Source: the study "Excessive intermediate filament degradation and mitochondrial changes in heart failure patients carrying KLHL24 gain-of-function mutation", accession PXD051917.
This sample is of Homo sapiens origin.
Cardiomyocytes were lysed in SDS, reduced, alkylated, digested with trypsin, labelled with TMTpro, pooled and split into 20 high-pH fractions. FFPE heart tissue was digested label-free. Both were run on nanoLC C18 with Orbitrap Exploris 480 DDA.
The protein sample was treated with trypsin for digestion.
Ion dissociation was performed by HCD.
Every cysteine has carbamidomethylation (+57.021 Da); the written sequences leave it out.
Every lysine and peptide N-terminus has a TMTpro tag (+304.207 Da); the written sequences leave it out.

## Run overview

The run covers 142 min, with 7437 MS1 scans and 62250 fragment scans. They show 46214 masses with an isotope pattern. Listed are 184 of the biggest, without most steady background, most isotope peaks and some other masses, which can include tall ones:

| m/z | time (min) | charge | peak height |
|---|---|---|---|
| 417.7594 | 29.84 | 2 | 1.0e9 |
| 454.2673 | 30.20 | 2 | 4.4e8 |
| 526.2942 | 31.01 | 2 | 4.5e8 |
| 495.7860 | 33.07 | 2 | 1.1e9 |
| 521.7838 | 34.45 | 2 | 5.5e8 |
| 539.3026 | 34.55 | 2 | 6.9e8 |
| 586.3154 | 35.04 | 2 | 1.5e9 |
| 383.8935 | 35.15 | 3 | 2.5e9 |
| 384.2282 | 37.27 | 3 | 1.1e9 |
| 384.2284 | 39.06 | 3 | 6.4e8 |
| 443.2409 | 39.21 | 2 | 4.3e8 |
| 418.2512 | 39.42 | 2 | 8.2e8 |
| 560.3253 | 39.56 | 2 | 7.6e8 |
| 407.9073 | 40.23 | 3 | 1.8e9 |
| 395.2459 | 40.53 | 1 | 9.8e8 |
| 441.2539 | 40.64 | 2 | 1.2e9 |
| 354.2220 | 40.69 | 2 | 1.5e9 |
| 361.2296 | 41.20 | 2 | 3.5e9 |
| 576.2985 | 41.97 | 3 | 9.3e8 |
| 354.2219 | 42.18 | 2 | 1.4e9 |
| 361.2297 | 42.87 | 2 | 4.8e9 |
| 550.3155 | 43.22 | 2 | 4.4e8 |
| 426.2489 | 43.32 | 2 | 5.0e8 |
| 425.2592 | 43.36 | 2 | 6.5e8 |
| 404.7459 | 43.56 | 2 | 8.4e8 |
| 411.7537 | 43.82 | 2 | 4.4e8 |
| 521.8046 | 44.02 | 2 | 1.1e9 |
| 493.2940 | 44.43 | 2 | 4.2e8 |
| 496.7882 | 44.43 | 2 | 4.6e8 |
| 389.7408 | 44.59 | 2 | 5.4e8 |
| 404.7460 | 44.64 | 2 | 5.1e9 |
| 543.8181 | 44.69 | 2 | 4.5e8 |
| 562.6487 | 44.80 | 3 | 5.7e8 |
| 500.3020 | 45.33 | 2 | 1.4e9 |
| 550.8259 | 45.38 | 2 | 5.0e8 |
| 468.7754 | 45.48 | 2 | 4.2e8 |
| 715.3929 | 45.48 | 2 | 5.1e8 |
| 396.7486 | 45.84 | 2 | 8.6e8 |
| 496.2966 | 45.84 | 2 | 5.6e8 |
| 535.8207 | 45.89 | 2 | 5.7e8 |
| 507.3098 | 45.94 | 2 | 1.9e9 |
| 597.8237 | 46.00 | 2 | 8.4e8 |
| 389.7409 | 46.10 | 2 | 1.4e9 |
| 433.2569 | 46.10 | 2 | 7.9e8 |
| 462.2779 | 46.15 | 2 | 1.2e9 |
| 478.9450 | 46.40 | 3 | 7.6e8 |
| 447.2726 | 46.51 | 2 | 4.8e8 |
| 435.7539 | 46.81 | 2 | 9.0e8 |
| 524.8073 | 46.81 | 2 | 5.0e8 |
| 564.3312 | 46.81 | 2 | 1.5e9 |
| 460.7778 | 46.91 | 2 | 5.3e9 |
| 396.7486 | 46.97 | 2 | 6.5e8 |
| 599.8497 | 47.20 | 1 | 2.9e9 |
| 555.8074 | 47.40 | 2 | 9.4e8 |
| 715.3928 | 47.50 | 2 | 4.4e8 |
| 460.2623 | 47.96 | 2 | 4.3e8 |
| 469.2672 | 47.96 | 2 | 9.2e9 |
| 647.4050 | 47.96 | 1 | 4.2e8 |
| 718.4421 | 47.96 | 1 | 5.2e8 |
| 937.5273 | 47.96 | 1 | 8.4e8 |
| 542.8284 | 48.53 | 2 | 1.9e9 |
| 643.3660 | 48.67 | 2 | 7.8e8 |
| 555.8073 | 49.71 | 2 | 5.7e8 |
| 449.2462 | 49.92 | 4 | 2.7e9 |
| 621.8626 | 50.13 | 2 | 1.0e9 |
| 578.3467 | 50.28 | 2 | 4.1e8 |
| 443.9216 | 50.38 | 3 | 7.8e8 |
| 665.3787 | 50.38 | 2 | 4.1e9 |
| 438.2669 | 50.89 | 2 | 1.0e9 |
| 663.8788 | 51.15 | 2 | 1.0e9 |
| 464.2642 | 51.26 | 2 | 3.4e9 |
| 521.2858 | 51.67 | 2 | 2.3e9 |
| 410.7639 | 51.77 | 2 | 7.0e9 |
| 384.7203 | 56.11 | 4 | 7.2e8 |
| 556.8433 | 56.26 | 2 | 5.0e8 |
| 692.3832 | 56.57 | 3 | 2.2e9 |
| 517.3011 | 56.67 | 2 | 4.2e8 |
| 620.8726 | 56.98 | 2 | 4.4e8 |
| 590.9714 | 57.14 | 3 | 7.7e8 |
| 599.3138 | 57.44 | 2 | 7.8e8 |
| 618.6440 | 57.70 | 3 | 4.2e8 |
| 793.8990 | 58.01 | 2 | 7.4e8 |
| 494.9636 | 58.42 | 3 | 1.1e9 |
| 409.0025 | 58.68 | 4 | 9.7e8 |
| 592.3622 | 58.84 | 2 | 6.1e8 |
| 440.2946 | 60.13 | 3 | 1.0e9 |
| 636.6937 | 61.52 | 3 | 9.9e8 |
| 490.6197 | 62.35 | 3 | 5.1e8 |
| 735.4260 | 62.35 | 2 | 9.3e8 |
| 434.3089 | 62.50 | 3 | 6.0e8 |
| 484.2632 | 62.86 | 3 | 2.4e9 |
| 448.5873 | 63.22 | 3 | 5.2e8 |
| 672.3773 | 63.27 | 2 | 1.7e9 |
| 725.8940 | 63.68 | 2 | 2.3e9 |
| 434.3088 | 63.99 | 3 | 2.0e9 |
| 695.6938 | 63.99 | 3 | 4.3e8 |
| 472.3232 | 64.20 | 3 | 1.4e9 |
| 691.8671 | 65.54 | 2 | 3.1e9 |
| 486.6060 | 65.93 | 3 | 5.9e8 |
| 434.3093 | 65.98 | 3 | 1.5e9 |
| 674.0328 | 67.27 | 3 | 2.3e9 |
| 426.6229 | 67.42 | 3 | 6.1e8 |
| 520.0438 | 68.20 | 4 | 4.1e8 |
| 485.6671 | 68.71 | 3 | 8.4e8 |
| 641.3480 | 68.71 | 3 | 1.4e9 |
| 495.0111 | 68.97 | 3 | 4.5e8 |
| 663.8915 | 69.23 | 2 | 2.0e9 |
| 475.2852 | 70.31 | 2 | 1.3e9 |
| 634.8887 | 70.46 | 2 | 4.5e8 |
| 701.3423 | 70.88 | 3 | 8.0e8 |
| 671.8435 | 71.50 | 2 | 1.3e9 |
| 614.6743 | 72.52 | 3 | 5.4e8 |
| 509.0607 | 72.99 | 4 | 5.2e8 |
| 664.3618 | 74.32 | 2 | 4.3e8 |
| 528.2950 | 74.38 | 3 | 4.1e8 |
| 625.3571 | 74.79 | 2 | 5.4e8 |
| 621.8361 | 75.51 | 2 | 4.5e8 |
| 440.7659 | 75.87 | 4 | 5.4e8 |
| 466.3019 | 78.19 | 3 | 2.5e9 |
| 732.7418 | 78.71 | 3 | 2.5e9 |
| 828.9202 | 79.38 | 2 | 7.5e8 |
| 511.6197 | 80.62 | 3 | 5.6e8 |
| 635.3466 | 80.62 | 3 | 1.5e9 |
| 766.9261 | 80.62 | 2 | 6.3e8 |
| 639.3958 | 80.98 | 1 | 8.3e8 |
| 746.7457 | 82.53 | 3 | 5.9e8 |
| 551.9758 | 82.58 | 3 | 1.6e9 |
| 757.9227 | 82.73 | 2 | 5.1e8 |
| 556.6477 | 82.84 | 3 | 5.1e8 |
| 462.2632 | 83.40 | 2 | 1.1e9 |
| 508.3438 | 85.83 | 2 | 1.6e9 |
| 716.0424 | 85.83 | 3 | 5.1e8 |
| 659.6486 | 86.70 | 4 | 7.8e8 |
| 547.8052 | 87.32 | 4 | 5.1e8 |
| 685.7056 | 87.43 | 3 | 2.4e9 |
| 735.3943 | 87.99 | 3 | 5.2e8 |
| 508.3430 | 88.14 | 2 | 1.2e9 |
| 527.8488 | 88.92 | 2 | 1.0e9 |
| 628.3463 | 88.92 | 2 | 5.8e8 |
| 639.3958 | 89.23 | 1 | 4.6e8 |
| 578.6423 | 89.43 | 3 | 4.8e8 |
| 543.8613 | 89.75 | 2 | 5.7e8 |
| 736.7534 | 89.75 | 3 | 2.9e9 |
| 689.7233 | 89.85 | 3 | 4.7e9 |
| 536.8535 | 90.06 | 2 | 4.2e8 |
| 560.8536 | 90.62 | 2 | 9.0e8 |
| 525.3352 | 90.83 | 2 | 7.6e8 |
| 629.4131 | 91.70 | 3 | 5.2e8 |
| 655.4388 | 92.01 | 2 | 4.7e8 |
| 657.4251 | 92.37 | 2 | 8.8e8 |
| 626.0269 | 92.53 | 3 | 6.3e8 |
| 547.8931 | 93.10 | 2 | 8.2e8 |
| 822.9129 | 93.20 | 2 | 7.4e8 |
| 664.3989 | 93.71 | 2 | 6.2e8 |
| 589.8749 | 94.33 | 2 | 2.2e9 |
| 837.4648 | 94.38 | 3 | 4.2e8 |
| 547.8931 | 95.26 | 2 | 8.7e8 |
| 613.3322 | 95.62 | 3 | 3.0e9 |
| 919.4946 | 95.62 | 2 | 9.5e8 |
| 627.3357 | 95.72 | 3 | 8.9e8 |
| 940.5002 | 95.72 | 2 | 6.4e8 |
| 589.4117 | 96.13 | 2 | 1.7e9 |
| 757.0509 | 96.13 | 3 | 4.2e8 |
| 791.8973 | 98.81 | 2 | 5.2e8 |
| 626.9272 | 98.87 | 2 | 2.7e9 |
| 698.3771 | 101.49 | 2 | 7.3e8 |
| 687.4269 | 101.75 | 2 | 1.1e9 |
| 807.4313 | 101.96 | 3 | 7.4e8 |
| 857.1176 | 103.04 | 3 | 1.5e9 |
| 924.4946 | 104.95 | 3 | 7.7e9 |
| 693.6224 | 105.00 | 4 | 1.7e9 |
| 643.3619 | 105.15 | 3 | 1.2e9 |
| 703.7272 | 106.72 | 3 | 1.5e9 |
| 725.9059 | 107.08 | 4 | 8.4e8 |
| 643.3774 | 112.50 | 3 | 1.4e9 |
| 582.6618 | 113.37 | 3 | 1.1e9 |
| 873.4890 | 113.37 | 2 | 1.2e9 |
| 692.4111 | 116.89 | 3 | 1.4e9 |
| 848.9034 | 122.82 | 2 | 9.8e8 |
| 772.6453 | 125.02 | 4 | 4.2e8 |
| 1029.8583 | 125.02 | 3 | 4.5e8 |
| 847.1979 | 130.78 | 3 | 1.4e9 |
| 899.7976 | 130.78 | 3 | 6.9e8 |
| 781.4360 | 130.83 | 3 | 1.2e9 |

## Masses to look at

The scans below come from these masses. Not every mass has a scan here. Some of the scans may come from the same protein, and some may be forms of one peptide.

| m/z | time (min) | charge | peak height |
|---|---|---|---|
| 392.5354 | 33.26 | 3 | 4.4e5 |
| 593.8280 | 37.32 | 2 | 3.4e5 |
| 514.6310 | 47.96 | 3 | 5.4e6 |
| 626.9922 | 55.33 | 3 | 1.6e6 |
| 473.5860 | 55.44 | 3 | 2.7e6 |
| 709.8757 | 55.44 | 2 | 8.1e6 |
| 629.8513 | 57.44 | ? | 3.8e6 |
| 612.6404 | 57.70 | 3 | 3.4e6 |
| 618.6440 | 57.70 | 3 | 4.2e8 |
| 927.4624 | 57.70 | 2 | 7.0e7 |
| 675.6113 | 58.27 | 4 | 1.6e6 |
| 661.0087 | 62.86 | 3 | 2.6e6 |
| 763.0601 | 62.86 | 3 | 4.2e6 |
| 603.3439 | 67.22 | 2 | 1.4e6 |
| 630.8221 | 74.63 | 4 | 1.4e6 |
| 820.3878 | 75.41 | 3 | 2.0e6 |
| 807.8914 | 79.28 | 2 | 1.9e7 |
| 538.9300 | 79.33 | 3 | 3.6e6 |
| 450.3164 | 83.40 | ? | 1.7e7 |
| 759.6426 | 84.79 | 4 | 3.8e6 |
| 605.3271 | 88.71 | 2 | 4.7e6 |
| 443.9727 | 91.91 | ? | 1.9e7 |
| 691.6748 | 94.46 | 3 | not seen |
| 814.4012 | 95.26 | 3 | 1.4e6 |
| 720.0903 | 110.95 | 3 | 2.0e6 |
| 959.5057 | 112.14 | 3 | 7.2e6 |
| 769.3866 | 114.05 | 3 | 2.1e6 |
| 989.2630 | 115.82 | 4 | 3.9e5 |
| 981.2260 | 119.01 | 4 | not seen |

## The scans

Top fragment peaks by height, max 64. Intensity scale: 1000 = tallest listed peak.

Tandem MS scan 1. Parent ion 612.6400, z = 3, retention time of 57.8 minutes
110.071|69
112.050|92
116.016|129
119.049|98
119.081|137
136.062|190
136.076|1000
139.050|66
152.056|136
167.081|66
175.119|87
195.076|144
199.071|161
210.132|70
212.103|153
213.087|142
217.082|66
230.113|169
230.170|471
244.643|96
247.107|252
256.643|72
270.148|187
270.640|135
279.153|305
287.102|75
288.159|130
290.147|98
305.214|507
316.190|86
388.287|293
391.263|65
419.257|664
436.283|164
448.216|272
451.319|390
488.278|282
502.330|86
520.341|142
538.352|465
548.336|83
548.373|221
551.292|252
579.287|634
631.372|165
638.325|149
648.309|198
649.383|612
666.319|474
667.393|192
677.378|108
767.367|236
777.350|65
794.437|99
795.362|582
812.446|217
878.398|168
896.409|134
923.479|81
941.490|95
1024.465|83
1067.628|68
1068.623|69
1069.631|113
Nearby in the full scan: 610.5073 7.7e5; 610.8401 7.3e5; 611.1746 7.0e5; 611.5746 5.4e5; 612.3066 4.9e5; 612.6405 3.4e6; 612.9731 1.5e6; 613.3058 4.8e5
Fragment matches: no assignments
Possible peptides: no reliable match

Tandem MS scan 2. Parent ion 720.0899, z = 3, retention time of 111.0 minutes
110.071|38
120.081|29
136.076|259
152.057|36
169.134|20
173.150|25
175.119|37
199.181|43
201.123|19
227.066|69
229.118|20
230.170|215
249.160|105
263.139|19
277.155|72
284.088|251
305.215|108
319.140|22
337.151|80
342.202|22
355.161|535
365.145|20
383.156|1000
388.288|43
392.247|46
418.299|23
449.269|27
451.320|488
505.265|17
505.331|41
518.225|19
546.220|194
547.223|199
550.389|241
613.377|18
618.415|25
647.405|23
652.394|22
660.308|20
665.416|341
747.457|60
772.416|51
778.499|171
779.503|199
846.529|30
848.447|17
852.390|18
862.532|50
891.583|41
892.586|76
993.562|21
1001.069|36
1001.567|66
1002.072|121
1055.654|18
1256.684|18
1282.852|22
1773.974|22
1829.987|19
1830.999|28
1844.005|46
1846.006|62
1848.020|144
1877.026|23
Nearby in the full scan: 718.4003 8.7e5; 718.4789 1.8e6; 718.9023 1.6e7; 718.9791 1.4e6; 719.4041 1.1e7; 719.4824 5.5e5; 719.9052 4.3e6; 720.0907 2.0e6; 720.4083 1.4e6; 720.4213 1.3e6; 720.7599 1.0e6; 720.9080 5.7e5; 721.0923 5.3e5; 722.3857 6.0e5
Fragment matches: y1 (451.32), y3 (652.39), y5 (862.53), b1 (392.25), b2 (505.33), b3 (618.42), b4 (747.46), b5 (846.53), imm. Y (136.08), whole tag (305.22)
Possible peptides:
#1 SLIEVYMRPLSNK (firm, 99%)

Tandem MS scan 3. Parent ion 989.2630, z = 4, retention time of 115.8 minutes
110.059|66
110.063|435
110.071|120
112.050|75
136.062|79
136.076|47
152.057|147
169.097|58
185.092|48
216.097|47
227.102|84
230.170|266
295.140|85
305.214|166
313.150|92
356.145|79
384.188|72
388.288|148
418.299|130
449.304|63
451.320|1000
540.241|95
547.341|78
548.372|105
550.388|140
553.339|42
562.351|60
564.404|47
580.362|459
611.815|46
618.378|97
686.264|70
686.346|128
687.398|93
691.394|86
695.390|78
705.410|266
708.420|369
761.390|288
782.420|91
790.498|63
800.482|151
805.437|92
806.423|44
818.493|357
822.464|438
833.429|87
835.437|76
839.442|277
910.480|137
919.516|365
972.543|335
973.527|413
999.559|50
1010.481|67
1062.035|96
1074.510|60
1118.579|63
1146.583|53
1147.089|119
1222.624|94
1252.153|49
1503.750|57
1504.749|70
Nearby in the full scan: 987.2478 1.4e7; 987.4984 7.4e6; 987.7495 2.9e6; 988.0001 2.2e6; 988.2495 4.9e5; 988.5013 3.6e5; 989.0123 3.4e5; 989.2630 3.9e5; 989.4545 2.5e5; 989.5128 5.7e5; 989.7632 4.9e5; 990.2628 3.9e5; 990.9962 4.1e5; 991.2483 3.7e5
Fragment matches: y1 (451.32), y2 (580.36), y3 (695.39), y4 (782.42), y5 (839.44), y6 (910.48), y9 (1222.62), y9(2+) (611.82), b1 (418.30), b2 (547.34), b3 (618.38), b4 (705.41), b5 (818.49), b11 (1503.75), b19(2+) (1146.58), y2-H2O (562.35), b4-H2O (687.40), b5-H2O (800.48), a5 (790.50), int AGS (216.10), int PSQ-H2O (295.14), int PSQ (313.15), int PEE (356.15), int PSQA (384.19), int PEESQD (686.26), imm. H (110.07), whole tag (305.21), b19(2+) 13C (1147.09), b11 13C (1504.75)
Possible peptides:
#1 LEASIPEESQDPAALHELGPLVMPSQAGSDEK (good, 90%)

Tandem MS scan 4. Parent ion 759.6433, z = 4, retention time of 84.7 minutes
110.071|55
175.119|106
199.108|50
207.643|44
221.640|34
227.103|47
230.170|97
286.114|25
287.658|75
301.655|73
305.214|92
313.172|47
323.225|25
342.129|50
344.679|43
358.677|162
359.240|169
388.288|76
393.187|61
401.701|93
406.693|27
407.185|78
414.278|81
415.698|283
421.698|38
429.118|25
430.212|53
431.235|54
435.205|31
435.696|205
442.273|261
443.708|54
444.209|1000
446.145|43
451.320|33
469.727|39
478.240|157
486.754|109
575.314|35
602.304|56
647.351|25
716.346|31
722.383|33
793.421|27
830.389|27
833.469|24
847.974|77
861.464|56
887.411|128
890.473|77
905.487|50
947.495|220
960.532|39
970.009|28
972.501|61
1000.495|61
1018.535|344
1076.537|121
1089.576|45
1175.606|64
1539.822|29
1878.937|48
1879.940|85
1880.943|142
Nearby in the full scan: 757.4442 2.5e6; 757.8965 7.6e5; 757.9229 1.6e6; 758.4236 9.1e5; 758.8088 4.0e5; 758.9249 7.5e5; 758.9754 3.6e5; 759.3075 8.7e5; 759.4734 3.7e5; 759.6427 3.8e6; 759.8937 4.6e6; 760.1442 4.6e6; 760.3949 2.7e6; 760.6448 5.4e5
Fragment matches: y1 (175.12), y3 (359.24), y5 (575.31), y6 (722.38), y7 (793.42), y8 (890.47), y9 (947.50), y10 (1076.54), y11 (1175.61), y13(2+) (847.97), y14(2+) (905.49), y15(2+) (970.01), y16(2+) (1018.54), b1 (442.27), b1(2+) (221.64), b2 (602.30), b2(2+) (301.66), b3 (716.35), b3(2+) (358.68), b4 (830.39), b4(2+) (415.70), b5 (887.41), b5(2+) (444.21), b6 (1000.50), b4-H2O(2+) (406.69), b4-NH3(2+) (407.19), b5-H2O(2+) (435.21), b5-NH3(2+) (435.70), a1 (414.28), a6 (972.50), int PE-CO (199.11), int PE (227.10), int NNG (286.11), int PED (342.13), int CNNG (446.15), int PEDSK (861.46), int PEDSKV (960.53), imm. H (110.07), whole tag (305.21)
Possible peptides:
#1 HCNNGIPEDSKVEGPAFTDAIR (firm, 99%)

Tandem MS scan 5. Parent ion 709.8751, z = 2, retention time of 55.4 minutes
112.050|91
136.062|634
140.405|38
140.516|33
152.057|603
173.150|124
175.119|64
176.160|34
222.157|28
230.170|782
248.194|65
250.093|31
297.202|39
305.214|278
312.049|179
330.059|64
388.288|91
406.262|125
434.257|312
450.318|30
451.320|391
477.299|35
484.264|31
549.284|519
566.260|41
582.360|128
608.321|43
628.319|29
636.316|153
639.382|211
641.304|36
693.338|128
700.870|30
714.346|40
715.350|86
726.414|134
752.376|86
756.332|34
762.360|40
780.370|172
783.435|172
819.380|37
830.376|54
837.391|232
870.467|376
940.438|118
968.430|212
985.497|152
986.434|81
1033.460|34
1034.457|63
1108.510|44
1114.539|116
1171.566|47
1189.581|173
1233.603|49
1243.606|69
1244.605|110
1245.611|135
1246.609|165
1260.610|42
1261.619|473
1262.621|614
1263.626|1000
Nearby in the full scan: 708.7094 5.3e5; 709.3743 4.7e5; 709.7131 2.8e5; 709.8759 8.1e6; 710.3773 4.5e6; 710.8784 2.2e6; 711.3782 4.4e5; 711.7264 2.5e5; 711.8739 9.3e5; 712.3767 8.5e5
Fragment matches: y1 (451.32), y2 (582.36), y3 (639.38), y4 (726.41), y5 (783.44), y6 (870.47), y7 (985.50), b1 (434.26), b2 (549.28), b3 (636.32), b4 (693.34), b5 (780.37), b6 (837.39), b7 (968.43), b5-H2O (762.36), b6-H2O (819.38), a1 (406.26), a3 (608.32), a5 (752.38), a7 (940.44), parent-H2O(2+) (700.87), whole tag (305.21)
Possible peptides:
#1 EDSGSGMK (firm, 99%)

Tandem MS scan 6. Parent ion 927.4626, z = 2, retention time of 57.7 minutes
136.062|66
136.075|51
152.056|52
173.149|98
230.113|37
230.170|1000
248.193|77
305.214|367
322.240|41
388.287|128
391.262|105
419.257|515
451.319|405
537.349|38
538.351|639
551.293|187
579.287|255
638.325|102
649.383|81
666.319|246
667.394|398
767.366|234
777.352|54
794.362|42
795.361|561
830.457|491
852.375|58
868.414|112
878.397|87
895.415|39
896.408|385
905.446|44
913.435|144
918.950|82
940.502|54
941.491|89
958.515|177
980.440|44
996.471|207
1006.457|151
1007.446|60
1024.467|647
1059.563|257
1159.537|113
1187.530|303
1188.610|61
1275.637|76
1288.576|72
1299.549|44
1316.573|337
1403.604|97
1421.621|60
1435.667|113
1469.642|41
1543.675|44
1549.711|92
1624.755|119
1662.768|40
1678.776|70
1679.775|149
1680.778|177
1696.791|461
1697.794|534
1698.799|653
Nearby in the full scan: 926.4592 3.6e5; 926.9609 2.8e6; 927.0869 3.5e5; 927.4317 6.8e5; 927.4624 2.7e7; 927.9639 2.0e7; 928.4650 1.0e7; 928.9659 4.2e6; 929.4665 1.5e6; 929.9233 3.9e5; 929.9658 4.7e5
Fragment matches: y1 (451.32), y2 (538.35), y3 (667.39), y4 (830.46), y5 (958.52), y6 (1059.56), y7 (1188.61), y8 (1275.64), y8(2+) (638.33), y9 (1435.67), b1 (419.26), b2 (579.29), b3 (666.32), b4 (795.36), b5 (896.41), b6 (1024.47), b7 (1187.53), b8 (1316.57), b9 (1403.60), y3-H2O (649.38), y5-H2O (940.50), y5-NH3 (941.49), b4-H2O (777.35), b5-H2O (878.40), b6-H2O (1006.46), b6-NH3 (1007.45), b8-NH3 (1299.55), a1 (391.26), a2 (551.29), a4 (767.37), a5 (868.41), a6 (996.47), a7 (1159.54), a8 (1288.58), parent-NH3(2+) (918.95), int TQ (230.11), imm. Y (136.08), whole tag (305.21)
Possible peptides:
#1 NCSETQYESK (firm, 99%)

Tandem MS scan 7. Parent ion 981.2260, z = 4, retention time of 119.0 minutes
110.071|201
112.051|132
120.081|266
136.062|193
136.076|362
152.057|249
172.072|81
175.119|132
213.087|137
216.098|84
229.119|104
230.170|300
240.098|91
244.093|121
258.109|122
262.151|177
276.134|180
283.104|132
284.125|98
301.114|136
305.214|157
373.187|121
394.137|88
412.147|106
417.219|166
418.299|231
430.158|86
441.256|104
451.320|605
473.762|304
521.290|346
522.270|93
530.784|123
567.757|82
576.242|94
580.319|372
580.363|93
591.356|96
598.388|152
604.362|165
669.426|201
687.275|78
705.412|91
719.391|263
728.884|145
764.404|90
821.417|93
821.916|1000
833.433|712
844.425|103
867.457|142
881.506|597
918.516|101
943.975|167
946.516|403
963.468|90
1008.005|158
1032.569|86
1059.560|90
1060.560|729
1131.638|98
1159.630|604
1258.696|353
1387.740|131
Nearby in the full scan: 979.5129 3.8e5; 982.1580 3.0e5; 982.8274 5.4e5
Fragment matches: y1 (451.32), y2 (598.39), y3 (669.43), y5 (881.51), y5(2+) (441.26), b2 (521.29), b5(2+) (591.36), b7(2+) (728.88), b8(2+) (764.40), b9(2+) (821.92), b11(2+) (943.98), b12(2+) (1008.01), int ADP (284.13), int PFQ (373.19), imm. F (120.08), imm. Y (136.08), whole tag (305.21)
Possible peptides:
#1 TDDKICDADPFQMENTDCYLPDAFK (good, 90%)

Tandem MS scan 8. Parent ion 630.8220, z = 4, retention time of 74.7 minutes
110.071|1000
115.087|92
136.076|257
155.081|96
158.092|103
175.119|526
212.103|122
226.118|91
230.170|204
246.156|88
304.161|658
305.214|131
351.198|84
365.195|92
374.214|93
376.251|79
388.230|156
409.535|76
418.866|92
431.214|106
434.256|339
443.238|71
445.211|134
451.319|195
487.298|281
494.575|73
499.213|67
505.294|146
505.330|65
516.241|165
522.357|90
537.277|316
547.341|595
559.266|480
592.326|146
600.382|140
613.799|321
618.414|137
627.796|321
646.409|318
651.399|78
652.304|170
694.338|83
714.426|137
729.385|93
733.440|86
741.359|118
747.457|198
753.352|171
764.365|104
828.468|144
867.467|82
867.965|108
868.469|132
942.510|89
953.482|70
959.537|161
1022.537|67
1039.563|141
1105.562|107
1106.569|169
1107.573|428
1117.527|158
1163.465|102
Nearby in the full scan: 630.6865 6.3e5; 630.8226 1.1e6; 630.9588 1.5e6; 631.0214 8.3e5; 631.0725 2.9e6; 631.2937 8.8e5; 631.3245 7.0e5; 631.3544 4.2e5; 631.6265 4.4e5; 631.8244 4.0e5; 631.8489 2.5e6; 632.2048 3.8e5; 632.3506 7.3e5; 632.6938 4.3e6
Fragment matches: y1 (175.12), y3 (388.23), y4 (487.30), y5 (600.38), y6 (714.43), y7 (828.47), y8 (942.51), y9 (1039.56), b1 (376.25), b2 (505.29), b3 (592.33), b4 (729.39), b4(2+) (365.20), b5(2+) (445.21), b7 (1117.53), b7(2+) (559.27), b8(2+) (627.80), b8(3+) (418.87), b10(2+) (741.36), b10(3+) (494.58), y1-NH3 (158.09), y9-NH3 (1022.54), int NP (212.10), imm. H (110.07), whole tag (305.21)
Possible peptides:
#1 AESHCLDHINPNNNLVNVR (firm, 99%)

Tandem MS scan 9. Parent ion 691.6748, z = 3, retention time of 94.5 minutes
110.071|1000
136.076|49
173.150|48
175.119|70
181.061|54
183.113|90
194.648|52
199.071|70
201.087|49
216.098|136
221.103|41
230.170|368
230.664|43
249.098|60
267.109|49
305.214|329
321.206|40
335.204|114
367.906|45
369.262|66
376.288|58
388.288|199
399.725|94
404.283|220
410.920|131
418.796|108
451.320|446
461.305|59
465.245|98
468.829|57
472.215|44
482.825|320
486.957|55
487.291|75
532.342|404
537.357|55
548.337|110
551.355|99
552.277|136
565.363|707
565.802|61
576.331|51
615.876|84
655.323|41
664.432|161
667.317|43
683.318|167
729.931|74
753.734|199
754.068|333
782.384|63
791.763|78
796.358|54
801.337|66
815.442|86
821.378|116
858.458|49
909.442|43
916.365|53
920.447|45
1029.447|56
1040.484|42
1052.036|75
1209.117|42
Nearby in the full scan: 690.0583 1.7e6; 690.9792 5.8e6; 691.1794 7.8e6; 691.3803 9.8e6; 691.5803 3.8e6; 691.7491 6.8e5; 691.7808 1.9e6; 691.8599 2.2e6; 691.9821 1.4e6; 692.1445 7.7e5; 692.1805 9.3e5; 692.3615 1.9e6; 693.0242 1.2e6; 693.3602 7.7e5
Fragment matches: y1 (175.12), y6 (667.32), y7 (796.36), y8 (909.44), y9 (1040.48), b1 (465.25), b5 (821.38), b6 (920.45), imm. Y (136.08), whole tag (305.21)
Possible peptides:
#1 CPGSDVIMIESANYGR (good, 90%)

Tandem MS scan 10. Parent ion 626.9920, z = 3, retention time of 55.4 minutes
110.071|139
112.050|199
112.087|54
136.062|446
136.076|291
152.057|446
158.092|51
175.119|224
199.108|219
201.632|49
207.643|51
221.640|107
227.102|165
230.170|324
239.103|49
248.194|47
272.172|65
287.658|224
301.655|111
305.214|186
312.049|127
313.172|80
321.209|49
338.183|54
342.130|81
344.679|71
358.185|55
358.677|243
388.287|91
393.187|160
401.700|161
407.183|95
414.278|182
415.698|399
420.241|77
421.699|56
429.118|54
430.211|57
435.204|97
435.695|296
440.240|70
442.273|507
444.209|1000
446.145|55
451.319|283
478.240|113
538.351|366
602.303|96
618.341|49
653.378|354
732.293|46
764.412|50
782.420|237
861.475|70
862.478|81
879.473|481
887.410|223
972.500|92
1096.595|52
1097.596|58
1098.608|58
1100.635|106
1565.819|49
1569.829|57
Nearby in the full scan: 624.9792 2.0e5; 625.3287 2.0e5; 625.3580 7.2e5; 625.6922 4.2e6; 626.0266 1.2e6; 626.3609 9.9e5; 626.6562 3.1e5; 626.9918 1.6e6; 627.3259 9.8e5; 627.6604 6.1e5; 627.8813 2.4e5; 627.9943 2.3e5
Against scan 4, the neutral mass is about 1156.59 Da lighter. Recurring here: that scan's b1, b1(2+), b2, b2(2+), b3(2+), b4(2+), b5 and b5(2+). Shifted by that mass, divided by the ion's charge: scan 4's y16(2+) to 440.24 (y5(2+) here).
Fragment matches: y1 (451.32), y2 (538.35), y3 (653.38), y4 (782.42), y5 (879.47), y5(2+) (440.24), b1 (442.27), b1(2+) (221.64), b2 (602.30), b2(2+) (301.66), b3(2+) (358.68), b4(2+) (415.70), b5 (887.41), b5(2+) (444.21), y4-H2O (764.41), b4-NH3(2+) (407.18), b5-H2O(2+) (435.20), b5-NH3(2+) (435.70), a1 (414.28), int PE-CO (199.11), int PE (227.10), int PED (342.13), int CNNG (446.15), imm. H (110.07), whole tag (305.21)
Possible peptides:
#1 HCNNGIPEDSK (firm, 99%)

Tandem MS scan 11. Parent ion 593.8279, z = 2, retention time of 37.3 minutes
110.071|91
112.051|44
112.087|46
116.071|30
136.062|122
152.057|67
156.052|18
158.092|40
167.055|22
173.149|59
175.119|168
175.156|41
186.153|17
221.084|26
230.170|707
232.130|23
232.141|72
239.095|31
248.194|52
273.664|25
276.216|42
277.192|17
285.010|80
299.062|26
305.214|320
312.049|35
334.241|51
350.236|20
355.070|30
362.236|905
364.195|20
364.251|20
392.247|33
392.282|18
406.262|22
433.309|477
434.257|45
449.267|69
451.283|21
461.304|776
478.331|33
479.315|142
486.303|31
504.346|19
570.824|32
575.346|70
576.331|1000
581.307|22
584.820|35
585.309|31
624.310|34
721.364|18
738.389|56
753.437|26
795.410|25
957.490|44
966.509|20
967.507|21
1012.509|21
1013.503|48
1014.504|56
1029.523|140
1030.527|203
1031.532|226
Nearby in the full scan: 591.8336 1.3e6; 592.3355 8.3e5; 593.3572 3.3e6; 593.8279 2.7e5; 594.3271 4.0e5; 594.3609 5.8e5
Fragment matches: y1 (175.12), y7 (738.39), y8 (795.41), b1 (392.25), b2 (449.27), y1-NH3 (158.09), y6-NH3 (624.31), y7-NH3 (721.36), a1 (364.25), parent-H2O(2+) (584.82), parent-NH3(2+) (585.31), imm. R-NH3 (112.09), whole tag (305.21)
Possible peptides:
#1 SGPPPGSQR (good, 90%)

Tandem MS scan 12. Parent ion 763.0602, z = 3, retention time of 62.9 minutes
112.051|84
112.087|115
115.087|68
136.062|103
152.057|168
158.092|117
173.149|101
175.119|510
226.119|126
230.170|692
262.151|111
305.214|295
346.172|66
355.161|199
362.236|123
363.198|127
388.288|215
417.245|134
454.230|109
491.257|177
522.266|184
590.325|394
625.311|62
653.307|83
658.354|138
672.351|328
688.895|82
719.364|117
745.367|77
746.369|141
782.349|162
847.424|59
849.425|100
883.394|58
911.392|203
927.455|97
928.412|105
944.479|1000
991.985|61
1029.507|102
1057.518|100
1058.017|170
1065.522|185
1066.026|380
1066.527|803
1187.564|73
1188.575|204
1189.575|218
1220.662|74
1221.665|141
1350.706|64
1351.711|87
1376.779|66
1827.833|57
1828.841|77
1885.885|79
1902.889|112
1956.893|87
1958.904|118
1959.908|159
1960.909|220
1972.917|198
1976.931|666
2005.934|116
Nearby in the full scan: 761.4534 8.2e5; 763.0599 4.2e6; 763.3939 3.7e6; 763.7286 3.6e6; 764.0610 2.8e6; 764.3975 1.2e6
Fragment matches: y1 (175.12), y2 (262.15), y3 (363.20), y4 (491.26), y5 (590.33), y6 (719.36), y7 (847.42), y8 (944.48), y9 (1376.78), y9(2+) (688.90), b1 (362.24), b2 (522.27), b3 (653.31), b4 (782.35), b5 (911.39), b6(2+) (672.35), b9(2+) (849.43), y1-NH3 (158.09), y3-NH3 (346.17), y8-NH3 (927.46), a3 (625.31), a5 (883.39), int PQE (355.16), int PQEV (454.23), imm. R-NH3 (112.09), whole tag (305.21)
Possible peptides:
#1 GCMEEKPQEVQTSR (firm, 99%)

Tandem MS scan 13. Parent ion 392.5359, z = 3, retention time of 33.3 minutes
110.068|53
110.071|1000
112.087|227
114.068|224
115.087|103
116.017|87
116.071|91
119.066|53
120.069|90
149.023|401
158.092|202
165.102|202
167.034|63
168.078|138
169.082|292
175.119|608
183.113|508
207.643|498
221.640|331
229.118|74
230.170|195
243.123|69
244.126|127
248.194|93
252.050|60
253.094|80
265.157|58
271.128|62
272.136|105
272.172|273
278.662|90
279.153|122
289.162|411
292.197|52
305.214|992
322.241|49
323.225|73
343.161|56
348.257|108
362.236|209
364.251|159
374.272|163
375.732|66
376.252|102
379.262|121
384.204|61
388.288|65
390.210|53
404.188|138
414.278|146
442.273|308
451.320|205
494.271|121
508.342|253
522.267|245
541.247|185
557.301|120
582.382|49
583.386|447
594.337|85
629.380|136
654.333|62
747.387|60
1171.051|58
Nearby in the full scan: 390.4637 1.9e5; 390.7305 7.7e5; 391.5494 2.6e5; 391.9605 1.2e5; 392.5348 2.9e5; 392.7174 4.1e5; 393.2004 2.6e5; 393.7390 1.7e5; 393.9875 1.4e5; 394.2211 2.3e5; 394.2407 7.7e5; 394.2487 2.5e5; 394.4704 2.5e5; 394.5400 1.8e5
Fragment matches: y1 (175.12), y2 (289.16), y3 (404.19), y4 (541.25), y4(2+) (271.13), y5 (654.33), b1 (362.24), b2 (522.27), y1-NH3 (158.09), y2-NH3 (272.14), a2 (494.27), imm. H (110.07), imm. R-NH3 (112.09), whole tag (305.21)
Possible peptides:
#1 GCIHDNR (firm, 99%)

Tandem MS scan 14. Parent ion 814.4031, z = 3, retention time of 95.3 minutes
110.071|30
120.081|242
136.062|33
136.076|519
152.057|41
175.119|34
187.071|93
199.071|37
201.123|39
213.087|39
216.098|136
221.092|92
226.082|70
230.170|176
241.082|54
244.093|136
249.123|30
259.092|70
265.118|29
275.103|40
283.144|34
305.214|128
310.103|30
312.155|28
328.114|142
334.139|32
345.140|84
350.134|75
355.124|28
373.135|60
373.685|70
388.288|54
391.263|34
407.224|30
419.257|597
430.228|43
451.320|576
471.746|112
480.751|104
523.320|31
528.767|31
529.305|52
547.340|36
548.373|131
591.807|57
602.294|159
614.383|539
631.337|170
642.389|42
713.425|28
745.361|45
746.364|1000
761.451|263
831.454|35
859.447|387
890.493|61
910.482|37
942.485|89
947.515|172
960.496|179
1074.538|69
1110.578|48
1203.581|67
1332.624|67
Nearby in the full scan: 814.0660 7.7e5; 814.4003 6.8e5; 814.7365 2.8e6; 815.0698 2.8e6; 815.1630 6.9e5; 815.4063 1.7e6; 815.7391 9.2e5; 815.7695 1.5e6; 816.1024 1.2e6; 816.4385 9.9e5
Fragment matches: y1 (451.32), b1 (419.26), b3 (631.34), b4 (746.36), b5 (859.45), b6 (960.50), b7 (1074.54), b8 (1203.58), b9 (1332.62), b6-H2O (942.49), a1 (391.26), a5 (831.45), int GE (187.07), int PD (213.09), int TN (216.10), int YG (221.09), int NE-H2O (226.08), int EE-H2O (241.08), int NE (244.09), int EE (259.09), int PDD (328.11), int GEF (334.14), int TNE (345.14), int EYG (350.13), int NEE-H2O (355.12), int NEE (373.14), imm. F (120.08), imm. Y (136.08), whole tag (305.21)
Possible peptides:
#1 NPDDITNEEYGEFCK as its M+2 isotope (good, 90%)

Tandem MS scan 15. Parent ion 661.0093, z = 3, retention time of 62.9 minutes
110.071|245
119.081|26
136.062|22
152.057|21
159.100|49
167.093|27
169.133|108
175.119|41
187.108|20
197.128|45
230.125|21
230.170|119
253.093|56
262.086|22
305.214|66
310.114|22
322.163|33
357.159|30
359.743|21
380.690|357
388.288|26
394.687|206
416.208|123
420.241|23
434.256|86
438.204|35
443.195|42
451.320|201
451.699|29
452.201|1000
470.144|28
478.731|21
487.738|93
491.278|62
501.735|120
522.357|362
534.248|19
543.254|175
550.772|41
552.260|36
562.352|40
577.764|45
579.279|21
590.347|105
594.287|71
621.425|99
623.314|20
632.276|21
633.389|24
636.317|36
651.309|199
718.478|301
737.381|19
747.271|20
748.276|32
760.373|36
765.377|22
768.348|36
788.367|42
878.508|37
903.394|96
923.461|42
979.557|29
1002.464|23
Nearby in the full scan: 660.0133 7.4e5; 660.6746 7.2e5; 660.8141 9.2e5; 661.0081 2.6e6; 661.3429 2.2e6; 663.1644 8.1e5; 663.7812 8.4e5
Fragment matches: y1 (451.32), y2 (522.36), y3 (621.43), y4 (718.48), y4(2+) (359.74), y5 (878.51), y6 (979.56), b1 (434.26), b2 (594.29), b3 (651.31), b4 (788.37), b4(2+) (394.69), b5 (903.39), b5(2+) (452.20), b6 (1002.46), b6(2+) (501.74), b7(2+) (552.26), b8(2+) (632.28), y11-H2O(2+) (765.38), b5-H2O(2+) (443.20), b7-H2O(2+) (543.25), a3 (623.31), a4 (760.37), int PV-CO (169.13), int PV (197.13), int HD (253.09), int TC (262.09), int GHD (310.11), int CPV (357.16), int CGHD (470.14), imm. H (110.07), whole tag (305.21)
Possible peptides:
#1 ECGHDVTCPVAK (firm, 99%)

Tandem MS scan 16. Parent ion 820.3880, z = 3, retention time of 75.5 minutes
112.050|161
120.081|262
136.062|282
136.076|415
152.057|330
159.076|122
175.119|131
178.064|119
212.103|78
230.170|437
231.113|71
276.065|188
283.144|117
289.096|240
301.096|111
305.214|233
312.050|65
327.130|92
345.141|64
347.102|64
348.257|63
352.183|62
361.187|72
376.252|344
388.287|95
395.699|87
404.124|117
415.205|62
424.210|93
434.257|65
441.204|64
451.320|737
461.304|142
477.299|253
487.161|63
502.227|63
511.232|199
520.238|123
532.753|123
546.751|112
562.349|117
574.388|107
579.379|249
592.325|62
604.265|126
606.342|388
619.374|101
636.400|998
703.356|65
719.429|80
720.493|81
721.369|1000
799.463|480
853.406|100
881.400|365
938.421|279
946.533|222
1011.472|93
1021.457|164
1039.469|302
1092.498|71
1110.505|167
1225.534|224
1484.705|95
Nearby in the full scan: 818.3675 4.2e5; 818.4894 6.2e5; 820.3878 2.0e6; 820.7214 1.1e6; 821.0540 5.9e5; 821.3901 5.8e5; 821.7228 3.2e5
Fragment matches: y1 (451.32), y2 (579.38), y3 (636.40), y4 (799.46), y5 (946.53), b1 (376.25), b2 (477.30), b3 (606.34), b4 (721.37), b5 (881.40), b6 (938.42), b7 (1039.47), b8 (1110.51), b9 (1225.53), y2-NH3 (562.35), y3-NH3 (619.37), b4-H2O (703.36), b7-H2O (1021.46), b8-H2O (1092.50), a1 (348.26), a5 (853.41), a7 (1011.47), int GT (159.08), int DC (276.07), int CQ (289.10), int GTAD (345.14), int ADC (347.10), int DCQ (404.12), imm. F (120.08), imm. Y (136.08), whole tag (305.21)
Possible peptides:
#1 ATEDCGTADCQFYGQK (firm, 99%)

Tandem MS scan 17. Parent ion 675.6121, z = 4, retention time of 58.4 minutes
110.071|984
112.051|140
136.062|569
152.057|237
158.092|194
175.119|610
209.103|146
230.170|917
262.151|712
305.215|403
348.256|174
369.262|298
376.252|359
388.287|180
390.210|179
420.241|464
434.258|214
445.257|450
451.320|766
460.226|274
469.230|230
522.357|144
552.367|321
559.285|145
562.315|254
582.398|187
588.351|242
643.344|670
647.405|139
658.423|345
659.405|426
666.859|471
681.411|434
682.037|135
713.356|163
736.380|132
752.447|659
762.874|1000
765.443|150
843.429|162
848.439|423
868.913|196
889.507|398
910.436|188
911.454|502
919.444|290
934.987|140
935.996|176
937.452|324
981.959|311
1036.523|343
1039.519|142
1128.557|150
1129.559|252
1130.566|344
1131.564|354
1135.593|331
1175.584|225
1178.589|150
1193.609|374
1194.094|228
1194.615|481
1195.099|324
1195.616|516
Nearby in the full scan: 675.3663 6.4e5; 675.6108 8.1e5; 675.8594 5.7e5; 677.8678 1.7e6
Fragment matches: y1 (175.12), y2 (262.15), y5 (559.29), y7 (713.36), y9 (911.45), y10 (1039.52), y14(2+) (762.87), y16(2+) (868.91), y18(2+) (981.96), b1(2+) (369.26), b5(2+) (588.35), b13(3+) (682.04), y1-NH3 (158.09), whole tag (305.22)
Possible peptides:
#1 KPEPDAREEQPTGPPAESR (firm, 99%)

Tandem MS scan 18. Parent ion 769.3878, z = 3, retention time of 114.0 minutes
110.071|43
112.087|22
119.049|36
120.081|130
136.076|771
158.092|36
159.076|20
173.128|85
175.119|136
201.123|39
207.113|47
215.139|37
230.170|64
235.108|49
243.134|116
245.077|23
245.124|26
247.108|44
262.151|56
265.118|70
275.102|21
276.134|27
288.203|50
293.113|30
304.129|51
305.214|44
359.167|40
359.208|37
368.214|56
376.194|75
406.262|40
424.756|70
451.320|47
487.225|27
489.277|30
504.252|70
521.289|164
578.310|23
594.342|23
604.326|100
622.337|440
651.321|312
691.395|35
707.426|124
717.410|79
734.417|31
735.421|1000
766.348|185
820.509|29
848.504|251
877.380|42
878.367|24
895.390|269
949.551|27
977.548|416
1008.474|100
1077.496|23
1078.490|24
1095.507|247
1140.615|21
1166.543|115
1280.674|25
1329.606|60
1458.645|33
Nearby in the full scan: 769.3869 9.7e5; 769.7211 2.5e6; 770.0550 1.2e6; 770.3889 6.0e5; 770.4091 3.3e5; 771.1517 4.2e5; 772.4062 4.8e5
Fragment matches: y1 (175.12), y2 (262.15), y3 (376.19), y4 (504.25), y5 (651.32), y6 (766.35), y7 (895.39), y8 (1008.47), y9 (1095.51), y10 (1166.54), y11 (1329.61), y12 (1458.65), b1 (406.26), b2 (521.29), b3 (622.34), b4 (735.42), b5 (848.50), b6 (977.55), b7 (1140.62), y1-NH3 (158.09), y2-NH3 (245.12), y3-NH3 (359.17), y4-NH3 (487.23), y7-H2O (877.38), y7-NH3 (878.37), y9-H2O (1077.50), y9-NH3 (1078.49), b3-H2O (604.33), b4-H2O (717.41), b9-H2O (1280.67), a3 (594.34), a4 (707.43), a5 (820.51), a6 (949.55), int AS (159.08), int SL-CO (173.13), int SL (201.12), int YA-CO (207.11), int TL (215.14), int YA (235.11), int IE (243.13), int ED (245.08), int EY-CO (265.12), int EY-H2O (275.10), int FQ (276.13), int EY (293.11), imm. R-NH3 (112.09), imm. F (120.08), imm. Y (136.08), whole tag (305.21)
Possible peptides:
#1 TDTLIEYASLEDFQNSR (firm, 99%)

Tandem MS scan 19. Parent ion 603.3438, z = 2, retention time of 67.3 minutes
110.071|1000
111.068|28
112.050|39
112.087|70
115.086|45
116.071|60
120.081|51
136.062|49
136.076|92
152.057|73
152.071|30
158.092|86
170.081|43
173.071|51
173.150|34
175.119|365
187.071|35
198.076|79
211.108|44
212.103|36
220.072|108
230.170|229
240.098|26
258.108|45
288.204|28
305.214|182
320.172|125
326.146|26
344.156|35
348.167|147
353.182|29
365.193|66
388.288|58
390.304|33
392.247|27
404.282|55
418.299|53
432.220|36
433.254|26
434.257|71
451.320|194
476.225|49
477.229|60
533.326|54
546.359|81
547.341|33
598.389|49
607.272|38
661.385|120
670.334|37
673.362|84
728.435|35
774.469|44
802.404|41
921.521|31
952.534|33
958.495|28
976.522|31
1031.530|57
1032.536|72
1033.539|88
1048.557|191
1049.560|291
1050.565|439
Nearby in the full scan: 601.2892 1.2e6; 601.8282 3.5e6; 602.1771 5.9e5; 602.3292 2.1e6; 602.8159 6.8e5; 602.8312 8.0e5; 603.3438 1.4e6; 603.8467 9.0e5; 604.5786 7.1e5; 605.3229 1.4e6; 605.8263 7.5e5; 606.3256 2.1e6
Fragment matches: y1 (175.12), y4 (432.22), y6 (673.36), y7 (802.40), b1 (404.28), b2 (533.33), b3 (661.39), b4 (774.47), y1-NH3 (158.09), y3-NH3 (344.16), imm. R-NH3 (112.09), whole tag (305.21)
Possible peptides:
#1 VEQLAGER (good, 95%)

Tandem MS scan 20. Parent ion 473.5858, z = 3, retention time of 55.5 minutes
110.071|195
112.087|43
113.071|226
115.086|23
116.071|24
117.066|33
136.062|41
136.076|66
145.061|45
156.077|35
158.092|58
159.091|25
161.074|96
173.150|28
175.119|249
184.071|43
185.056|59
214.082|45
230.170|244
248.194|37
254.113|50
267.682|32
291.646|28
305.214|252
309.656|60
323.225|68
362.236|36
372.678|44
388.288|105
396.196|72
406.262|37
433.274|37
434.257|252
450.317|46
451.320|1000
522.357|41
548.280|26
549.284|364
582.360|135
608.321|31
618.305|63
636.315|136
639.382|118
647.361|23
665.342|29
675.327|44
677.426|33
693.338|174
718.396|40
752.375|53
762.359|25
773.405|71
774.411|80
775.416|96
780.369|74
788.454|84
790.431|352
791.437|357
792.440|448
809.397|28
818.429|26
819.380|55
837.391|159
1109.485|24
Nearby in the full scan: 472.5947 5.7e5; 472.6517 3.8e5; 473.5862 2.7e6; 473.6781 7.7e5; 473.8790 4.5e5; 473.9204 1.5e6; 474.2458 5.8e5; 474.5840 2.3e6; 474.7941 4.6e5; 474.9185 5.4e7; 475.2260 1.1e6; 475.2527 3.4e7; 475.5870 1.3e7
The same neutral mass as scan 5, in a different charge state and at about the same time. The peaks in common include scan 5's b2, b3, b4, b5, b6, y1, y2 and y3.
Fragment matches: y1 (451.32), y2 (582.36), y3 (639.38), b1 (434.26), b2 (549.28), b3 (636.32), b4 (693.34), b5 (780.37), b6 (837.39), b3-H2O (618.31), b4-H2O (675.33), b5-H2O (762.36), b6-H2O (819.38), a1 (406.26), a3 (608.32), a4 (665.34), a5 (752.38), a6 (809.40), whole tag (305.21)
Possible peptides:
#1 EDSGSGMK (firm, 99%)

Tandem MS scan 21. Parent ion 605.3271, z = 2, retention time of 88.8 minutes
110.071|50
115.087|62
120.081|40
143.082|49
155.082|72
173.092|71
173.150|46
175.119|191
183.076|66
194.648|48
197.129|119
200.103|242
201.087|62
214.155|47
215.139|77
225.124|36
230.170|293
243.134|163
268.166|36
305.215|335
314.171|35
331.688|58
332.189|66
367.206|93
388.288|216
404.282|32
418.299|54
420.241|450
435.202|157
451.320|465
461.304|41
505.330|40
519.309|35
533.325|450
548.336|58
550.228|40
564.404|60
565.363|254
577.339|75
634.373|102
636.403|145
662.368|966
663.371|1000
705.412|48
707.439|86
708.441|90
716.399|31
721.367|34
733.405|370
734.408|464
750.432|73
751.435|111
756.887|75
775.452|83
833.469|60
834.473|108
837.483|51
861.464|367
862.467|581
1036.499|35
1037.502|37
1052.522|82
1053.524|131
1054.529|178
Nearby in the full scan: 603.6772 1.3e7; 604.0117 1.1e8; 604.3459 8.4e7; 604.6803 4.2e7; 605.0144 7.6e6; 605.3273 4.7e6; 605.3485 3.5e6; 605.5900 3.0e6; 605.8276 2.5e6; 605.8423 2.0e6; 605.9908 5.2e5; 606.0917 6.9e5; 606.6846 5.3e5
Fragment matches: y1 (175.12), y3 (435.20), y4 (550.23), b1 (418.30), b4 (775.45), whole tag (305.22)
Possible peptides:
#1 ILEDMER (good, 90%)
Probable co-eluting peptide: DLEAQIEAANK (3+, m/z 604.01): y1 (451.32), b2 (533.33), y2 (565.36), y3 (636.40), b3 (662.37), y4 (707.44), b4 (733.41), b5 (861.46)

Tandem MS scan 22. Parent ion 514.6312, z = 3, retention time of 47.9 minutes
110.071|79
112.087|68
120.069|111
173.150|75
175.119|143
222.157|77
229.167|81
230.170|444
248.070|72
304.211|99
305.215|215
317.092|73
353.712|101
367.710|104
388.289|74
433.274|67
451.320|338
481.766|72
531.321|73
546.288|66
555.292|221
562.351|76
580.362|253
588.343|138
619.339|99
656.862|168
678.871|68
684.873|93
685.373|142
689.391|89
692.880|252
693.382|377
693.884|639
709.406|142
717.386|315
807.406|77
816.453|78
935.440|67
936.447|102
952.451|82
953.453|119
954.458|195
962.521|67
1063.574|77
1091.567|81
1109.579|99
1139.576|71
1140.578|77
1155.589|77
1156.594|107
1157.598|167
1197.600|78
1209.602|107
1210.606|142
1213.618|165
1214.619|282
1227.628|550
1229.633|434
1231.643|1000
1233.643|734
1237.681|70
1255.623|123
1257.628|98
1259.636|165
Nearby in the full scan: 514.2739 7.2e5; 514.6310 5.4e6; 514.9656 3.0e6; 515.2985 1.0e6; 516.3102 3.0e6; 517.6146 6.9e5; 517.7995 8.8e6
Fragment matches: y1 (451.32), y2 (580.36), y3 (709.41), b4(2+) (367.71), b6 (962.52), b6(2+) (481.77), b7 (1091.57), b7(2+) (546.29), y2-H2O (562.35), b2-NH3 (531.32), b3-NH3 (588.34), b4-NH3 (717.39), b5-NH3 (816.45), a7 (1063.57), imm. R-NH3 (112.09), whole tag (305.22)
Possible peptides:
#1 SRGEVEEK (firm, 98%)

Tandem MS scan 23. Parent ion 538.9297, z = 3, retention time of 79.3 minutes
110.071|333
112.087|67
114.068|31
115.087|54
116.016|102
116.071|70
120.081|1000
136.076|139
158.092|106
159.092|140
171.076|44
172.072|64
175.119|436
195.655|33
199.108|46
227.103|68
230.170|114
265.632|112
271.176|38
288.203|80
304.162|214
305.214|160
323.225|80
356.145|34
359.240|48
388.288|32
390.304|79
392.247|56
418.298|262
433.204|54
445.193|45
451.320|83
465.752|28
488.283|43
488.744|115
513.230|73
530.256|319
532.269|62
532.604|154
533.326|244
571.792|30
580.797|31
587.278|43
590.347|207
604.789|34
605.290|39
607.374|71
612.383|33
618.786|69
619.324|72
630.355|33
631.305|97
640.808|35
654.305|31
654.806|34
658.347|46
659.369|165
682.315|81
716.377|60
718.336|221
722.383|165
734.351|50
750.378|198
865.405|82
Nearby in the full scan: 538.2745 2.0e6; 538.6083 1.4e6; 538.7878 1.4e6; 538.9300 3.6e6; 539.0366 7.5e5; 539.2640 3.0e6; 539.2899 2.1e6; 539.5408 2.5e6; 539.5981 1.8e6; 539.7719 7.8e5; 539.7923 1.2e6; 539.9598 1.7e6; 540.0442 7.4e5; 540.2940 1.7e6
Fragment matches: y1 (175.12), y2 (304.16), y3 (433.20), y4 (530.26), y4(2+) (265.63), y5 (631.31), y6 (718.34), y7 (865.41), b1 (418.30), b2 (533.33), b3 (590.35), b4 (750.38), y1-NH3 (158.09), a1 (390.30), a4 (722.38), int TP (199.11), int PE (227.10), int PEE (356.15), imm. R-NH3 (112.09), imm. F (120.08), whole tag (305.21)
Possible peptides:
#1 LDGCFSTPEER (firm, 99%)

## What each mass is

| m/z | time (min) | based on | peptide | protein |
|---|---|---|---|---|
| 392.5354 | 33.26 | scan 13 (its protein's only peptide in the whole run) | GCIHDNR | CASKIN1 (rests on one peptide) |
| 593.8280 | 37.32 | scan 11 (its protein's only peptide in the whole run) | SGPPPGSQR | NCBP2AS2 (rests on one peptide) |
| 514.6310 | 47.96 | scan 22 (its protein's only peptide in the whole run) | SRGEVEEK | PRPF38B (rests on one peptide) |
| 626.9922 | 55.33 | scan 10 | HCNNGIPEDSK | NIBAN2 |
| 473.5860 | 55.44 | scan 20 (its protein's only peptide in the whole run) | EDSGSGMK | EIF2B4 (rests on one peptide) |
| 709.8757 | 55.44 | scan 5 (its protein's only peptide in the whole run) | EDSGSGMK | EIF2B4 (rests on one peptide) |
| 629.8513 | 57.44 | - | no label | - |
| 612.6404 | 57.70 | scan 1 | no label | - |
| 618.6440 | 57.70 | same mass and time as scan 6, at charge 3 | NCSETQYESK | YWHAG |
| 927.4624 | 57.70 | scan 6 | NCSETQYESK | YWHAG |
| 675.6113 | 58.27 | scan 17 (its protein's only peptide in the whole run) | KPEPDAREEQPTGPPAESR | OTUD7B (rests on one peptide) |
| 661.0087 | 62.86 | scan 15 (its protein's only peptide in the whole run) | ECGHDVTCPVAK | TUBGCP2 (rests on one peptide) |
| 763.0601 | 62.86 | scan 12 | GCMEEKPQEVQTSR | SIRT1 |
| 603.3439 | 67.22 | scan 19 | VEQLAGER | UAP1L1 |
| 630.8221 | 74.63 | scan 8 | AESHCLDHINPNNNLVNVR | CASZ1 |
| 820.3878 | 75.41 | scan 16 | ATEDCGTADCQFYGQK | CASZ1 |
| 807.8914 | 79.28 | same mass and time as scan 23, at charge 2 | LDGCFSTPEER | NAGA |
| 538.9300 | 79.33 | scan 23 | LDGCFSTPEER | NAGA |
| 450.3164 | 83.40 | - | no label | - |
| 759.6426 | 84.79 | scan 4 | HCNNGIPEDSKVEGPAFTDAIR | NIBAN2 |
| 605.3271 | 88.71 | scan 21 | ILEDMER | UAP1L1 |
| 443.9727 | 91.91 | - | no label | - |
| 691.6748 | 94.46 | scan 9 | CPGSDVIMIESANYGR | ADGRL2 |
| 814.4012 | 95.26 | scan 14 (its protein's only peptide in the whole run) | NPDDITNEEYGEFCK as its M+2 isotope | HSP90AA2P (rests on one peptide) |
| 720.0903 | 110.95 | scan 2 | SLIEVYMRPLSNK | NAGA |
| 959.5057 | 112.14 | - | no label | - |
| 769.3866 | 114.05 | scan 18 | TDTLIEYASLEDFQNSR | ADGRL2 |
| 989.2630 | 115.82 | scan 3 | LEASIPEESQDPAALHELGPLVMPSQAGSDEK | SSH1 |
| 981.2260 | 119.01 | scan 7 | TDDKICDADPFQMENTDCYLPDAFK | ADGRL2 |

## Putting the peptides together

- Scans 2 and 23: 2 peptides of Alpha-N-acetylgalactosaminidase (NAGA, P17050). These scans cover residues 155-165 and 322-334 of its 411 residues.
- Scans 4 and 10: 2 peptides of Protein Niban 2 (NIBAN2, Q96TA1). These scans cover residues 193-214 of its 746 residues.
- Scans 7, 9 and 18: 3 peptides of Adhesion G protein-coupled receptor L2 (ADGRL2, O95490). These scans cover residues 51-91 and 180-196 of its 1459 residues.
- Scans 8 and 16: 2 peptides of Zinc finger protein castor homolog 1 (CASZ1, Q86V15). These scans cover residues 591-606 and 1199-1217 of its 1759 residues.
- Scans 19 and 21: 2 peptides of UDP-N-acetylhexosamine pyrophosphorylase-like protein 1 (UAP1L1, Q3KQV9). These scans cover residues 149-156 and 238-244 of its 507 residues.